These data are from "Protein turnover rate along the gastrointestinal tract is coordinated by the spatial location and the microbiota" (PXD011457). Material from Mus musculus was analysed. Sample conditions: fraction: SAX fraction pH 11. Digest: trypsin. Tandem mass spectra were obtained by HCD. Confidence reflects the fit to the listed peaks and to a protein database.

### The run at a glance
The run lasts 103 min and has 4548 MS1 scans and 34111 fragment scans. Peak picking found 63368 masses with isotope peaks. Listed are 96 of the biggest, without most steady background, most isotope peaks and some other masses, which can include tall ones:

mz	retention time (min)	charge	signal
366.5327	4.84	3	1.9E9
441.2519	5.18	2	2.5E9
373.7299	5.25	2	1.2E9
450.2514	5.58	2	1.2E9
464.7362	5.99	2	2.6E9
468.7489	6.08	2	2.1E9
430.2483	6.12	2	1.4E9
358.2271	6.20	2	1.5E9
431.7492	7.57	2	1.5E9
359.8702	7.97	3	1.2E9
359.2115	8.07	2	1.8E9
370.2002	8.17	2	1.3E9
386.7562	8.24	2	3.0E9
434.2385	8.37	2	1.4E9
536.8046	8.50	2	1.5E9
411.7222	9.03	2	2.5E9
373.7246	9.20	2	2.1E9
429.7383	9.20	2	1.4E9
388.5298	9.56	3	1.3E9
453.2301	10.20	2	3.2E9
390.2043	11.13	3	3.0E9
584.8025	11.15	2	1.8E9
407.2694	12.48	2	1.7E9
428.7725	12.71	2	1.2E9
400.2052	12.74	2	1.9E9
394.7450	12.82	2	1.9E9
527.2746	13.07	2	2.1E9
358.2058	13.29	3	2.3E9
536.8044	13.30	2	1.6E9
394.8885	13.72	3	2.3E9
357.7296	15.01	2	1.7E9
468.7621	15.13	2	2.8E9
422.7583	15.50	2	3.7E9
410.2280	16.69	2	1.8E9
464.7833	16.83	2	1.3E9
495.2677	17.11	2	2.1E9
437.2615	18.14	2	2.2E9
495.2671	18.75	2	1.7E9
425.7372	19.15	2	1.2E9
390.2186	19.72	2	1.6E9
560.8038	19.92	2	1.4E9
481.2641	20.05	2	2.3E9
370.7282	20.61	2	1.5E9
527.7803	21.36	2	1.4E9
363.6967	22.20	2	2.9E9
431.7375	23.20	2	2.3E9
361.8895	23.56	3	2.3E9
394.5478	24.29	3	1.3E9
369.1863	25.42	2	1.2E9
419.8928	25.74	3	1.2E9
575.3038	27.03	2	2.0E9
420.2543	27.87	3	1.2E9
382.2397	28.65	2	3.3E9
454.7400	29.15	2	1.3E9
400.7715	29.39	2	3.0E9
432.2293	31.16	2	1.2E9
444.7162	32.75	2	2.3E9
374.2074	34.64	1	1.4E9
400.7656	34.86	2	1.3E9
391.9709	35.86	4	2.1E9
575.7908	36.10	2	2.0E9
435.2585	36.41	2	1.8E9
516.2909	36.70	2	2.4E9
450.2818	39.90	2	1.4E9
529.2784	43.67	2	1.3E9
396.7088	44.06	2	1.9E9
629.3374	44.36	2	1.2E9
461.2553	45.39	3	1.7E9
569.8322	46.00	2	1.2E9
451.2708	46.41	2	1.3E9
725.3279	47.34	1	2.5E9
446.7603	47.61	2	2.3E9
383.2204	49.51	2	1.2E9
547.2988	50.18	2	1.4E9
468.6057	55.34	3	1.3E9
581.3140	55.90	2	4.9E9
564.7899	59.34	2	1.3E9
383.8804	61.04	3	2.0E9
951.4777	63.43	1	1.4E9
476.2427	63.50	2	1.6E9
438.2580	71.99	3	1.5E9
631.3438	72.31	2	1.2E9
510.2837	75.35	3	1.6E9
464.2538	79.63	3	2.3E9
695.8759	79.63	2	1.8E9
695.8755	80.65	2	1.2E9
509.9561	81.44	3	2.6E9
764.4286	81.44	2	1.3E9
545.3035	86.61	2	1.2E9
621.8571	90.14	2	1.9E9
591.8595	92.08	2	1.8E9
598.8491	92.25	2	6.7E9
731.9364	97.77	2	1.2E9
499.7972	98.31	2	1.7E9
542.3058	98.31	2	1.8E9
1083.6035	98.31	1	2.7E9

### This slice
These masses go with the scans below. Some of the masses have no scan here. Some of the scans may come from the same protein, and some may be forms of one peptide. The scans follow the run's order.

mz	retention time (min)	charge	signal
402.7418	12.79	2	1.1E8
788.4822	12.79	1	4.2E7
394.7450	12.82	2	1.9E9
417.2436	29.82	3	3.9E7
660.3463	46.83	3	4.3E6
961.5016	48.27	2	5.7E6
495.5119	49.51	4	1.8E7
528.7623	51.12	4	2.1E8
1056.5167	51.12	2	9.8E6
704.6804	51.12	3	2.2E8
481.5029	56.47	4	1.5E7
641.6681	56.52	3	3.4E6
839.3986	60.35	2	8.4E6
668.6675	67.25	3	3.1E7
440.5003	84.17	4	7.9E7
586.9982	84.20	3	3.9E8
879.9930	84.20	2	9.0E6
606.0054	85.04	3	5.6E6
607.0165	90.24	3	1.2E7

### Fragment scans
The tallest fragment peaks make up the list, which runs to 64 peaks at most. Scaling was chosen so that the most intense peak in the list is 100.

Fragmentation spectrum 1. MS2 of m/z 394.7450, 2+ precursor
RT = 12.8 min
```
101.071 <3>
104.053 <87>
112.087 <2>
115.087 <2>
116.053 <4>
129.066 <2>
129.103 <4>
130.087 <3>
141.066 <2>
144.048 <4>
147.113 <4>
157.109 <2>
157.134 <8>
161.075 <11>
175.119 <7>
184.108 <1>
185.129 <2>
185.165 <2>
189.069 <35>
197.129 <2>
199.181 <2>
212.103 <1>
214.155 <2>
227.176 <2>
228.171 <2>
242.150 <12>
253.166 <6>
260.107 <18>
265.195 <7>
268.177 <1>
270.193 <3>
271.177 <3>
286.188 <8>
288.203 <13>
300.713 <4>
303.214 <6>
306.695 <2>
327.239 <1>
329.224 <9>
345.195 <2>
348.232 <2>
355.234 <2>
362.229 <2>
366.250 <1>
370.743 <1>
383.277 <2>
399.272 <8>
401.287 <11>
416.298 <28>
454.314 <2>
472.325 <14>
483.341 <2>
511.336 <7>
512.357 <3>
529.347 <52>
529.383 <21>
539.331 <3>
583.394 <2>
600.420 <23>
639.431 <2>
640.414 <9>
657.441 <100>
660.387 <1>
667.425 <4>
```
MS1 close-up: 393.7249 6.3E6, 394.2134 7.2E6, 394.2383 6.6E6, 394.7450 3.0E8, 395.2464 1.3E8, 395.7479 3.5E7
Top hit: MGAILRK, probability 0.99
Protein: Ornithine aminotransferase, mitochondrial (Oat, P29758)
Ions assigned: internal GA-CO (101.071) | imm. M (104.053) | imm. R-NH3 (112.087) | internal GA (129.066) | y1-H2O (129.103) | y1-NH3 (130.087) | y1 (147.113) | internal AI-CO (157.134) | a2 (161.075) | internal AI (185.129) | b2 (189.069) | internal IL-CO (199.181) | internal IL (227.176) | internal GAI (242.150) | b3 (260.107) | y4++ (265.195) | internal LR (270.193) | y2-NH3 (286.188) | y5++ (300.713) | y2 (303.214) | y6++ (329.224) | internal GAIL (355.234) | internal ILR (383.277) | y3-NH3 (399.272) | y3 (416.298) | internal AILR (454.314) | y4-NH3 (512.357) | y4 (529.383) | y5-NH3 (583.394) | y5 (600.420) | y6-NH3 (640.414) | y6 (657.441)

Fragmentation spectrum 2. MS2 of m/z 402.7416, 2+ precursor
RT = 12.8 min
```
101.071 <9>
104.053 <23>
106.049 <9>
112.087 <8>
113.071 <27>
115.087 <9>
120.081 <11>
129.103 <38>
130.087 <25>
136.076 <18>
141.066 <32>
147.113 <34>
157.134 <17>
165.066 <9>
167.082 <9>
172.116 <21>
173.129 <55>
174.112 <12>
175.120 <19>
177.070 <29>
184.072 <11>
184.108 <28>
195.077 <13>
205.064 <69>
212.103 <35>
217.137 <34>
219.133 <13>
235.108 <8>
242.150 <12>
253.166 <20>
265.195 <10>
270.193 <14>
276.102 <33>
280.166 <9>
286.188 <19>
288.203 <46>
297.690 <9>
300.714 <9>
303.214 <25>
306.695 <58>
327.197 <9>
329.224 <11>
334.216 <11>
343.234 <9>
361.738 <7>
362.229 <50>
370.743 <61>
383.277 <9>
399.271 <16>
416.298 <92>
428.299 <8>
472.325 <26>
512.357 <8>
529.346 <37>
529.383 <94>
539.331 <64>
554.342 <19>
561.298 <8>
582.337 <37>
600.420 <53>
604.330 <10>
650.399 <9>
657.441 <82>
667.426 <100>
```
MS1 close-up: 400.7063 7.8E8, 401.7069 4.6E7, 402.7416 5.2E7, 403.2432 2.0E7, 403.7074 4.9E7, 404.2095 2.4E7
Compared with scan 1, this peptide measures about 15.99 Da heavier. Recurring here: scan 1's y2, y3, y4, y4++, y5, y5++, y6 and y6++. Shifted by that mass: scan 1's b2 to 205.064, b3 to 276.102.
Top hit: M[+15.9949]GAILRK, probability 0.99
Protein: Ornithine aminotransferase, mitochondrial (Oat, P29758)
Ions assigned: imm. M (104.053) | imm. R-NH3 (112.087) | y1-H2O (129.103) | y1-NH3 (130.087) | b2-CH4SO (141.066) | y1 (147.113) | a2 (177.070) | b2 (205.064) | b3-CH4SO (212.103) | internal GAI (242.150) | y4++ (265.195) | b3 (276.102) | y2-NH3 (286.188) | y5++ (300.714) | y2 (303.214) | y6++ (329.224) | precursor-CH4SO++ (370.743) | internal ILR (383.277) | y3-NH3 (399.271) | y3 (416.298) | y4-NH3 (512.357) | y4 (529.383) | y5 (600.420) | y6 (657.441)

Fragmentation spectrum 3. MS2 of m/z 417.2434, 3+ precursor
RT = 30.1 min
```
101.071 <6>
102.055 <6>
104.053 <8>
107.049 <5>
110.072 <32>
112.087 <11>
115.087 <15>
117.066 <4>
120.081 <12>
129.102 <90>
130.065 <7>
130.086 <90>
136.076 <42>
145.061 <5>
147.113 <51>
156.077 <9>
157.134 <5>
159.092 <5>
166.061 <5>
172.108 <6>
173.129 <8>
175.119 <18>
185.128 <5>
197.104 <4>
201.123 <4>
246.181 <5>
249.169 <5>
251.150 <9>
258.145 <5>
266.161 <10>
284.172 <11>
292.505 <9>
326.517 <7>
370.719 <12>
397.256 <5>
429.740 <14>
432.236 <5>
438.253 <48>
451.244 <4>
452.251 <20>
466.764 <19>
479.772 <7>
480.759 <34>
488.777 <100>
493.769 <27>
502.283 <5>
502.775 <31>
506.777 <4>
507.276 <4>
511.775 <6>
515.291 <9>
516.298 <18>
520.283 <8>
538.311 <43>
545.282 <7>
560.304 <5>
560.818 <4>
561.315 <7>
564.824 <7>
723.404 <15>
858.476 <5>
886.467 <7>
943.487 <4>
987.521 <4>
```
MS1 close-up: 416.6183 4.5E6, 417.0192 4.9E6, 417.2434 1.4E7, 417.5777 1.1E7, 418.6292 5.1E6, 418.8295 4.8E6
Top hit: LARRWGYTVK, probability 0.99
Protein: Ornithine aminotransferase, mitochondrial (Oat, P29758)
Ions assigned: imm. R-NH3 (112.087) | y1-H2O (129.102) | y1-NH3 (130.086) | imm. Y (136.076) | y1 (147.113) | a2 (157.134) | imm. W (159.092) | b2 (185.128) | y2 (246.181) | b4++ (249.169) | b6++ (370.719) | b7++ (452.251) | b8-H2O++ (493.769) | b8++ (502.775) | y9-NH3++ (560.304) | b6-NH3 (723.404) | b7-NH3 (886.467) | b8-NH3 (987.521)

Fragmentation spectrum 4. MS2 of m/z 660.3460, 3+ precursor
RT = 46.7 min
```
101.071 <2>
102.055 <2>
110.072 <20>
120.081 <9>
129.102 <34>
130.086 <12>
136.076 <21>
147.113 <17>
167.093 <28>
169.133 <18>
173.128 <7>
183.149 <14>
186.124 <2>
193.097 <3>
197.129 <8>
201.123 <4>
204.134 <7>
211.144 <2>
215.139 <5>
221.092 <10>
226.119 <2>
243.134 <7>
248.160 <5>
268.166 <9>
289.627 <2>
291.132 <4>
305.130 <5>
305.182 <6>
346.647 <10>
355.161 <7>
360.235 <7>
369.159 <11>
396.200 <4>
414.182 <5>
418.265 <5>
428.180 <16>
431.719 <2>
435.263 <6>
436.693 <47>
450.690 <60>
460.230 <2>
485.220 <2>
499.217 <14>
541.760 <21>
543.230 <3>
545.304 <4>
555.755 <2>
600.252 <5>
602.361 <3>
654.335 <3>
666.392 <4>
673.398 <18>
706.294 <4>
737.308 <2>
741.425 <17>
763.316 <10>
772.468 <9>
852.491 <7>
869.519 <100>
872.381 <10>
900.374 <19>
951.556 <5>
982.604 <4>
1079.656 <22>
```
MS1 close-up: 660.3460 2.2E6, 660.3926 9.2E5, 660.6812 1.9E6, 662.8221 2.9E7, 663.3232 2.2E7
Top hit: [+57.0215]-YGAHNYHPLPVALERGK, probability 0.50 or YGAH[+57.0215]NYHPLPVALERGK, probability 0.10 or YGAHNYH[+57.0215]PLPVALERGK, probability 0.10
Same sequence; the site is what is uncertain.
Protein: Ornithine aminotransferase, mitochondrial (Oat, P29758), if the peptide is right
Ions assigned for the first candidate: imm. E (102.055) | imm. H (110.072) | y1-H2O (129.102) | y1-NH3 (130.086) | imm. Y (136.076) | y1 (147.113) | internal PV-CO (169.133) | internal PL-CO (183.149) | y2-H2O (186.124) | a1 (193.097) | internal PV (197.129) | y2 (204.134) | internal PL (211.144) | internal LE-CO (215.139) | b1 (221.092) | internal LE (243.134) | internal PVA (268.166) | y3 (360.235) | y8++ (435.263) | b7++ (450.690) | b8++ (499.217) | b9++ (555.755) | b5 (600.252) | y5 (602.361) | internal PVALER (666.392) | y6 (673.398) | b6 (763.316) | y7 (772.468) | y8-NH3 (852.491) | y8 (869.519) | a7 (872.381) | b7 (900.374) | y9 (982.604) | y10 (1079.656)

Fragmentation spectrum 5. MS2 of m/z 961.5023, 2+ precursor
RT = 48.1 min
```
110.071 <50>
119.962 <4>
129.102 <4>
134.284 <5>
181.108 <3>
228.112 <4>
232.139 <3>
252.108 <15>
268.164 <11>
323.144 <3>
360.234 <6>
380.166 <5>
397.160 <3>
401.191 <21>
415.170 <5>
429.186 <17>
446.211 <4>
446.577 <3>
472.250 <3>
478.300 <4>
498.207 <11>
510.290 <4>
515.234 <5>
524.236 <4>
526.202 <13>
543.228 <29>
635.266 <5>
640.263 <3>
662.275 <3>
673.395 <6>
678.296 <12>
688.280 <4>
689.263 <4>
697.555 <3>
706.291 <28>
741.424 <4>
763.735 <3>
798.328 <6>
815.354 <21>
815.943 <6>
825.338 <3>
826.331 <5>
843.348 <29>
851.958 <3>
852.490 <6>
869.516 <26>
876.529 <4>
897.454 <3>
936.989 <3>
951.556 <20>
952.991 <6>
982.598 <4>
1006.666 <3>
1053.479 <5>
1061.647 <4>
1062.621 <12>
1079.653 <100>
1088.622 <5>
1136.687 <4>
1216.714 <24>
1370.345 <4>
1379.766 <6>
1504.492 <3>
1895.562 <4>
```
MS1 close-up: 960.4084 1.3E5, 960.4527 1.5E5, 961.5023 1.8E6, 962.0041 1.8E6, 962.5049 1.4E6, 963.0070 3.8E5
Top hit: YGAHNYHPLPVALERGK, probability 0.99
Protein: Ornithine aminotransferase, mitochondrial (Oat, P29758)
Ions assigned: imm. H (110.071) | y1-H2O (129.102) | internal HN (252.108) | internal PVA (268.164) | internal AHN (323.144) | y3 (360.234) | internal GAHN (380.166) | a4 (401.191) | internal HNY (415.170) | b4 (429.186) | y4-NH3 (472.250) | internal PLPVA (478.300) | internal PVALE (510.290) | a5 (515.234) | b5-NH3 (526.202) | b5 (543.228) | y6 (673.395) | a6 (678.296) | b6-H2O (688.280) | b6-NH3 (689.263) | b6 (706.291) | a7 (815.354) | y14++ (815.943) | b7-H2O (825.338) | b7 (843.348) | y8-NH3 (852.490) | y8 (869.516) | precursor-NH3++ (952.991) | y9 (982.598) | b9 (1053.479) | y10-H2O (1061.647) | y10-NH3 (1062.621) | y10 (1079.653) | y11 (1216.714) | y12 (1379.766)

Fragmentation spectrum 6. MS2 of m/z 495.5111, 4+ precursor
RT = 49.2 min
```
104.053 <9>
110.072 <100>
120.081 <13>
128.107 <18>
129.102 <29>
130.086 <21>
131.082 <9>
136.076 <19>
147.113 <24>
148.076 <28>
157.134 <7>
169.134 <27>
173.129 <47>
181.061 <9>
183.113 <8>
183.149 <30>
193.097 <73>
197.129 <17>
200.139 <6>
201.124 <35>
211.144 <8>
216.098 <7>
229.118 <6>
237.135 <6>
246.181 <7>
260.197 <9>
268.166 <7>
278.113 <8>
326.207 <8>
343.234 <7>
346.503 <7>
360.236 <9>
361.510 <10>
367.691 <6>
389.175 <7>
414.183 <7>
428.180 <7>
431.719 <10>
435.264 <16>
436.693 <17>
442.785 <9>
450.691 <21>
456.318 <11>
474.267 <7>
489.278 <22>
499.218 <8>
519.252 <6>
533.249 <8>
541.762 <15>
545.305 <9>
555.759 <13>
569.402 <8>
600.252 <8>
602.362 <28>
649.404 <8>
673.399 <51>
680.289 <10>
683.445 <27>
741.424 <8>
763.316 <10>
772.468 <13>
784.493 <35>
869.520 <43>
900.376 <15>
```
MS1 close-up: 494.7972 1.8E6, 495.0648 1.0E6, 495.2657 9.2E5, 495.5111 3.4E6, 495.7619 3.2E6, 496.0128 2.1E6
Against scan 5, the neutral mass is about 57.03 Da heavier. The peaks in common include scan 5's y3, y6 and y8. Shifted by that mass: that scan's b5 to 600.252, b6 to 763.316, b7 to 900.376.
Top hit: [+57.0215]-YGAHNYHPLPVALERGK, probability 0.70
Protein: Ornithine aminotransferase, mitochondrial (Oat, P29758), if the peptide is right
Ions assigned: imm. H (110.072) | y1-H2O (129.102) | y1-NH3 (130.086) | imm. Y (136.076) | y1 (147.113) | internal PV-CO (169.134) | internal PL-CO (183.149) | a1 (193.097) | internal PV (197.129) | internal PL (211.144) | internal PVA (268.166) | b2 (278.113) | y3 (360.236) | y8++ (435.264) | b7++ (450.691) | y4 (489.278) | b8++ (499.218) | b9++ (555.759) | b5 (600.252) | y5 (602.362) | y6 (673.399) | b6 (763.316) | y7 (772.468) | y8 (869.520) | b7 (900.376)

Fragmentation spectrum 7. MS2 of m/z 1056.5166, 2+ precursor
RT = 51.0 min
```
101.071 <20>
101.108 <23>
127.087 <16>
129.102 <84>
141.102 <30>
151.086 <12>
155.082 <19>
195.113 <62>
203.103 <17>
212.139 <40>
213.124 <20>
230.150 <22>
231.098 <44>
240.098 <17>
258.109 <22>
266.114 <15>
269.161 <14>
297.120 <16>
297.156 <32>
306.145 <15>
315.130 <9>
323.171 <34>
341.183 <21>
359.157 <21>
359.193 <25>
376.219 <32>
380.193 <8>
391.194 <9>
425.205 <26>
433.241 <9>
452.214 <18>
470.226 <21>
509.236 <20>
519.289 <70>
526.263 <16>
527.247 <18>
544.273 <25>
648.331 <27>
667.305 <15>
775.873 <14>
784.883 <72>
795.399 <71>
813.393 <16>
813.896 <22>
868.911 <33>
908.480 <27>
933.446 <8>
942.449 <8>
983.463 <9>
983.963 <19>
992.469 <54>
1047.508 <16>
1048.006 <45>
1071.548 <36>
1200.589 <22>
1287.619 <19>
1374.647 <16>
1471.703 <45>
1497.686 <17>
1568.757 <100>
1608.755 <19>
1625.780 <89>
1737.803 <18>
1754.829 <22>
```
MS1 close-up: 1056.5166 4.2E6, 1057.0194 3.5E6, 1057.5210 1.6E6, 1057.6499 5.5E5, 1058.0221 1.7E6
Top hit: KTEQGPPSSEYIFERESK, probability 0.99
Protein: Ornithine aminotransferase, mitochondrial (Oat, P29758)
Ions assigned: imm. Q (101.071) | a1 (101.108) | internal GP-CO (127.087) | y1-H2O (129.102) | internal GP (155.082) | internal PP (195.113) | internal TE-CO (203.103) | b2-H2O (212.139) | b2-NH3 (213.124) | b2 (230.150) | internal TE (231.098) | internal EQ-H2O (240.098) | internal EQ (258.109) | internal EQG-H2O (297.120) | internal EQG (315.130) | b3-H2O (341.183) | internal TEQ (359.157) | b3 (359.193) | internal QGPP (380.193) | b4-NH3 (470.226) | y4 (519.289) | b5-H2O (526.263) | b5-NH3 (527.247) | b5 (544.273) | y5 (648.331) | y13-H2O++ (775.873) | y13++ (784.883) | y6 (795.399) | y14++ (813.393) | y14++ iso1 (813.896) | y15-NH3++ (868.911) | y7 (908.480) | b17++ (983.463) | y17-NH3++ (983.963) | y17++ (992.469) | precursor-H2O++ (1047.508) | precursor-NH3++ (1048.006) | y8 (1071.548) | y9 (1200.589) | y10 (1287.619) | y11 (1374.647) | y12 (1471.703) | y13 (1568.757) | y14-NH3 (1608.755) | y14 (1625.780)

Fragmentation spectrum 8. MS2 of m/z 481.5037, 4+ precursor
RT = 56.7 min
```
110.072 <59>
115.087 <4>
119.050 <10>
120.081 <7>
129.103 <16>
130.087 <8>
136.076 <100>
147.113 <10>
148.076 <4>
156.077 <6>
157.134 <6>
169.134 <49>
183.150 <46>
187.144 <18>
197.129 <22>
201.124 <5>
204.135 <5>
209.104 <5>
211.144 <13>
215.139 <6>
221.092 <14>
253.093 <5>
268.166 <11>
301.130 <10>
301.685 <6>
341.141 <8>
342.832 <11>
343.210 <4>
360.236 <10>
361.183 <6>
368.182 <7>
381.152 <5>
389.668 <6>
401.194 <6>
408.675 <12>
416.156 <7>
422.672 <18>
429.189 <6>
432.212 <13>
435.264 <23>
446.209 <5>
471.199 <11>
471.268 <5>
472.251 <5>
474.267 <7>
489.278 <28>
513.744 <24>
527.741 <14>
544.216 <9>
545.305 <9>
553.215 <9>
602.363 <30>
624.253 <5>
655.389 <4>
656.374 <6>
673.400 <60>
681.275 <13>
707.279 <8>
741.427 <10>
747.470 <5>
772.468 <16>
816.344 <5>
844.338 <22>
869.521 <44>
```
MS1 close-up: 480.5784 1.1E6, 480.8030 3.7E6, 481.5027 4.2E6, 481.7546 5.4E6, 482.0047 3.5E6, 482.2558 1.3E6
Relative to scan 5, the neutral mass is about 1.00 Da heavier. Recurring here: scan 5's b4, y3, y6 and y8. Moved by the same mass: that scan's b5 to 544.216, b6 to 707.279, b7 to 844.338.
Top hit: YGAHN[+0.9840]YHPLPVALERGK, probability 0.98
Protein: Ornithine aminotransferase, mitochondrial (Oat, P29758)
Ions assigned: imm. H (110.072) | y1-H2O (129.103) | y1-NH3 (130.087) | imm. Y (136.076) | y1 (147.113) | internal PV-CO (169.134) | internal PL-CO (183.150) | internal PV (197.129) | y2 (204.135) | internal AH (209.104) | internal PL (211.144) | b2 (221.092) | internal HN[+0.9840] (253.093) | internal PVA (268.166) | internal YH (301.130) | y5++ (301.685) | y3-NH3 (343.210) | y3 (360.236) | internal GAHN[+0.9840] (381.152) | a4 (401.194) | internal HN[+0.9840]Y (416.156) | b7++ (422.672) | b4 (429.189) | y8++ (435.264) | b8++ (471.199) | y4-H2O (471.268) | y4-NH3 (472.251) | y4 (489.278) | b9++ (527.741) | b5 (544.216) | internal HN[+0.9840]YH (553.215) | y5 (602.363) | y6-H2O (655.389) | y6-NH3 (656.374) | y6 (673.400) | b6 (707.279) | y7 (772.468) | a7 (816.344) | b7 (844.338) | y8 (869.521)

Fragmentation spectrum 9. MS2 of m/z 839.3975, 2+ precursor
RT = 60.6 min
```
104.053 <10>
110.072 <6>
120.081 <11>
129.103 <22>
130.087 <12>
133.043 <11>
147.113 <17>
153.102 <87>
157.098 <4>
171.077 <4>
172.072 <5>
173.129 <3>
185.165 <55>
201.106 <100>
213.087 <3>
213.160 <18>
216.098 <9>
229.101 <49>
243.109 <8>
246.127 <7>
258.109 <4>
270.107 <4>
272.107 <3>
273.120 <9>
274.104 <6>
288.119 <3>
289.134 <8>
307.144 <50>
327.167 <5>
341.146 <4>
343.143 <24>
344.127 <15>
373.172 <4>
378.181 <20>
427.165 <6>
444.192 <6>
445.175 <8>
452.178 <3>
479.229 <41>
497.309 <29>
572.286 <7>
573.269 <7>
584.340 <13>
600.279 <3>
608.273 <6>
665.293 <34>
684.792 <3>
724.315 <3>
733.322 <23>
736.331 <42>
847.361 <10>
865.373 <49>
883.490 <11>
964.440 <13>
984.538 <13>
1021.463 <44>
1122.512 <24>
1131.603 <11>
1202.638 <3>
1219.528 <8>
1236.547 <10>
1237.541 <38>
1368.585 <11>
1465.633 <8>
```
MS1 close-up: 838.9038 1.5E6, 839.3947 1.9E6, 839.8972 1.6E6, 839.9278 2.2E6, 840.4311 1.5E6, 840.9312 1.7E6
Top hit: VLPMN[+0.9840]TGVEAGETAC[+57.0215]K, probability 0.99
Protein: Ornithine aminotransferase, mitochondrial (Oat, P29758)
Ions assigned: imm. M (104.053) | y1-H2O (129.103) | y1-NH3 (130.087) | imm. C(cam) (133.043) | y1 (147.113) | internal GV (157.098) | a2 (185.165) | internal PM-CO (201.106) | b2 (213.160) | internal PM (229.101) | internal EAG (258.109) | internal GET-H2O (270.107) | internal N[+0.9840]TG (274.104) | internal GET (288.119) | y2-H2O (289.134) | y2 (307.144) | internal PMN[+0.9840] (344.127) | internal N[+0.9840]TGV (373.172) | y3 (378.181) | internal PMN[+0.9840]T (445.175) | y4 (479.229) | y5 (608.273) | y6 (665.293) | y13++ (684.792) | y14-H2O++ (724.315) | y14++ (733.322) | y7 (736.331) | y8-H2O (847.361) | y8 (865.373) | y9 (964.440) | y10 (1021.463) | y11 (1122.512) | y12-H2O (1219.528) | y12 (1237.541) | y13 (1368.585) | y14 (1465.633)

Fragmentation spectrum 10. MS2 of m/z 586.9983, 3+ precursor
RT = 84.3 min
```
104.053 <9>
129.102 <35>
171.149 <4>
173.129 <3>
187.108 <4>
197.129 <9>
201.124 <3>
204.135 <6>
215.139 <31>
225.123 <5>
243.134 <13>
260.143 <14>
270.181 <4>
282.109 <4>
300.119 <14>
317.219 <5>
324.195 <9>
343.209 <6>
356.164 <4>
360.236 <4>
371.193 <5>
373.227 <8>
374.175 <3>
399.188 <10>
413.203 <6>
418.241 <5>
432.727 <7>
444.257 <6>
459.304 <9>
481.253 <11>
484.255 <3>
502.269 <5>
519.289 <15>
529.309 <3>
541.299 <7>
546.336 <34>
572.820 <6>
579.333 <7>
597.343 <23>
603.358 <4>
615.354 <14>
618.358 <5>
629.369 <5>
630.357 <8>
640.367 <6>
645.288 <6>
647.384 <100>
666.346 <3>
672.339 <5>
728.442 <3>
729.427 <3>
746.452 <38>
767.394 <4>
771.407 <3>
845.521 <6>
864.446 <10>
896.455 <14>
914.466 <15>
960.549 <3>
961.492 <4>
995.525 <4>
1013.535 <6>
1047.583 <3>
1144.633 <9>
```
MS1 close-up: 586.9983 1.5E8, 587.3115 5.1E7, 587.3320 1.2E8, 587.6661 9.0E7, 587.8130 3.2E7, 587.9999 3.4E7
Top hit: ELMKLPSDVVTSVRGK, probability 0.99
Protein: Ornithine aminotransferase, mitochondrial (Oat, P29758)
Ions assigned: imm. M (104.053) | y1-H2O (129.102) | internal VT-CO (173.129) | y2-NH3 (187.108) | internal VT (201.124) | y2 (204.135) | a2 (215.139) | b2-H2O (225.123) | b2 (243.134) | internal MK (260.143) | internal PSD-H2O (282.109) | internal PSD (300.119) | y6++ (324.195) | y3-NH3 (343.209) | b3-H2O (356.164) | y3 (360.236) | internal LMK (373.227) | b3 (374.175) | internal PSDV (399.188) | internal LPSD (413.203) | internal TSVR (444.257) | y4 (459.304) | b4-H2O (484.255) | b4 (502.269) | y5-NH3 (529.309) | y5 (546.336) | y11++ (572.820) | b5-H2O (597.343) | b5 (615.354) | y6-NH3 (630.357) | y6 (647.384) | y7-H2O (728.442) | y7-NH3 (729.427) | y7 (746.452) | y8 (845.521) | b8-H2O (896.455) | b8 (914.466) | y9 (960.549) | b9-H2O (995.525) | b9 (1013.535) | y10 (1047.583) | y11 (1144.633)

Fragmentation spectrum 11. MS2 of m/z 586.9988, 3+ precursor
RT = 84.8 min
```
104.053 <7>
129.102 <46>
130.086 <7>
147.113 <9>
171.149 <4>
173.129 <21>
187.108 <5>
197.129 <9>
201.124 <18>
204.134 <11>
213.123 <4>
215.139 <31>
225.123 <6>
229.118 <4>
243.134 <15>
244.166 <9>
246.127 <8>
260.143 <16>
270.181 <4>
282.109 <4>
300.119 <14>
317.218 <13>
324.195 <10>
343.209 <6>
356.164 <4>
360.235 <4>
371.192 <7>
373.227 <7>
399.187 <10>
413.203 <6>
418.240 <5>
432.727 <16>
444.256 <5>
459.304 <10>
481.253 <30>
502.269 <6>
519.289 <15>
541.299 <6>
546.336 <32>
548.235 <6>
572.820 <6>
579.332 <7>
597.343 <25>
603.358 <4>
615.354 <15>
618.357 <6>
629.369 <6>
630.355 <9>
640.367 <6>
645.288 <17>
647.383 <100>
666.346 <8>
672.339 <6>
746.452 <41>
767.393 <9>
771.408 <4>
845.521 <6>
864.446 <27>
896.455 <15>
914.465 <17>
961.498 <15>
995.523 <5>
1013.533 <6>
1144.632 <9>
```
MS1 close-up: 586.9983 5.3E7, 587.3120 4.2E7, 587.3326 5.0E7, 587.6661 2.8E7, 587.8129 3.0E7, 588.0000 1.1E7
The same precursor as scan 10. The peaks in common include scan 10's y4, y5, y6, y6++, y7, y8, y11 and y11++.
Top hit: ELMKLPSDVVTSVRGK, probability 0.99
Protein: Ornithine aminotransferase, mitochondrial (Oat, P29758)
Ions assigned: imm. M (104.053) | y1-H2O (129.102) | y1-NH3 (130.086) | y1 (147.113) | internal VT-CO (173.129) | y2-NH3 (187.108) | internal VT (201.124) | y2 (204.134) | a2 (215.139) | b2-H2O (225.123) | b2 (243.134) | internal MK (260.143) | internal PSD-H2O (282.109) | internal PSD (300.119) | y6++ (324.195) | y3-NH3 (343.209) | b3-H2O (356.164) | y3 (360.235) | internal LMK (373.227) | internal PSDV (399.187) | internal LPSD (413.203) | internal TSVR (444.256) | y4 (459.304) | b4 (502.269) | y5 (546.336) | y11++ (572.820) | b5-H2O (597.343) | b5 (615.354) | y6-NH3 (630.355) | y6 (647.383) | y7 (746.452) | y8 (845.521) | b8-H2O (896.455) | b8 (914.465) | b9-H2O (995.523) | b9 (1013.533) | y11 (1144.632)

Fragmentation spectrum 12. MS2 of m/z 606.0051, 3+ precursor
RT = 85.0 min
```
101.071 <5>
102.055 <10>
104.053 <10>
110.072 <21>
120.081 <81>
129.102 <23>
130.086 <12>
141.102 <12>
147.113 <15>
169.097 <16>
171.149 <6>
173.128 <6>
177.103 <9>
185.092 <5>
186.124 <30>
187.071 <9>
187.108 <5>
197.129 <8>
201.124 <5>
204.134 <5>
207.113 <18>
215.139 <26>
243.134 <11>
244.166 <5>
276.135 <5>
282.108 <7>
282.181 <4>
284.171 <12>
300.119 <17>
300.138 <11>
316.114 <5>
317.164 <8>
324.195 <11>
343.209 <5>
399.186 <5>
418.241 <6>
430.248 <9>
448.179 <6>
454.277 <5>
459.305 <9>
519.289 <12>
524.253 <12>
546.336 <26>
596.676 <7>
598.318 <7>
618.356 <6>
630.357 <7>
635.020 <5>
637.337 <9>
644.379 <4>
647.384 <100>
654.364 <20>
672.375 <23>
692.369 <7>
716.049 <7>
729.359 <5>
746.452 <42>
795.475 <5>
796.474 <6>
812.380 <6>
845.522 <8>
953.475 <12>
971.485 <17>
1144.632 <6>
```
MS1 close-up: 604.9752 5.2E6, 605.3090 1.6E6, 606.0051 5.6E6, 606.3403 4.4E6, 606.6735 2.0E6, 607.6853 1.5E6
Top hit: [+57.0215]-ELMKLPSDVVTSVRGK, probability 0.45 or ELMK[+57.0215]LPSDVVTSVRGK, probability 0.15 or ELM[+57.0215]KLPSDVVTSVRGK, probability 0.10
Same sequence; the site is what is uncertain.
Protein: Ornithine aminotransferase, mitochondrial (Oat, P29758), if the peptide is right
Ions assigned for the first candidate: imm. E (102.055) | imm. M (104.053) | y1-H2O (129.102) | y1-NH3 (130.086) | y1 (147.113) | internal VT-CO (173.128) | internal PS (185.092) | y2-H2O (186.124) | b1 (187.071) | y2-NH3 (187.108) | internal VT (201.124) | y2 (204.134) | internal PSD-H2O (282.108) | internal PSD (300.119) | y6++ (324.195) | y3-NH3 (343.209) | internal PSDV (399.186) | y4 (459.305) | y5 (546.336) | y6-NH3 (630.357) | a5 (644.379) | y6 (647.384) | b5-H2O (654.364) | b5 (672.375) | y7 (746.452) | y8 (845.522) | b8-H2O (953.475) | b8 (971.485) | y11 (1144.632)

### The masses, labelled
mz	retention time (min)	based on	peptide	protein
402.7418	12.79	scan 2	M[+15.9949]GAILRK	Oat
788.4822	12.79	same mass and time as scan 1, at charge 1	MGAILRK	Oat
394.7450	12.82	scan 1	MGAILRK	Oat
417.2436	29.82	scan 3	LARRWGYTVK	Oat
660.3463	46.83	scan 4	[+57.0215]-YGAHNYHPLPVALERGK (uncertain)	Oat, if the peptide is right
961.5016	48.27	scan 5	YGAHNYHPLPVALERGK	Oat
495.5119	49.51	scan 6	[+57.0215]-YGAHNYHPLPVALERGK (uncertain)	Oat, if the peptide is right
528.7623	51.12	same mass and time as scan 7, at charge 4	KTEQGPPSSEYIFERESK	Oat
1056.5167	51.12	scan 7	KTEQGPPSSEYIFERESK	Oat
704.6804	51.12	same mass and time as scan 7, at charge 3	KTEQGPPSSEYIFERESK	Oat
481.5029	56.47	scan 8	YGAHN[+0.9840]YHPLPVALERGK	Oat
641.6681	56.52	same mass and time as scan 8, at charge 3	YGAHN[+0.9840]YHPLPVALERGK	Oat
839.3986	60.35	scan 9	VLPMN[+0.9840]TGVEAGETAC[+57.0215]K	Oat
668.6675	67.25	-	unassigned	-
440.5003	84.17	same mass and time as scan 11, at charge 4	ELMKLPSDVVTSVRGK	Oat
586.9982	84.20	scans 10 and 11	ELMKLPSDVVTSVRGK	Oat
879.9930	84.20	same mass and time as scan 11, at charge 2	ELMKLPSDVVTSVRGK	Oat
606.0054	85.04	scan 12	[+57.0215]-ELMKLPSDVVTSVRGK (only a guess)	Oat, if the peptide is right
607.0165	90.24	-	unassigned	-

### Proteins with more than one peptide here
- Scans 1, 2, 3, 5, 7, 8, 9, 10 and 11: 6 peptides of Ornithine aminotransferase, mitochondrial (Oat, P29758). These scans cover residues 32-66, 136-161 and 352-374 of its 439 residues. Scans 4, 6 and 12 may belong here too.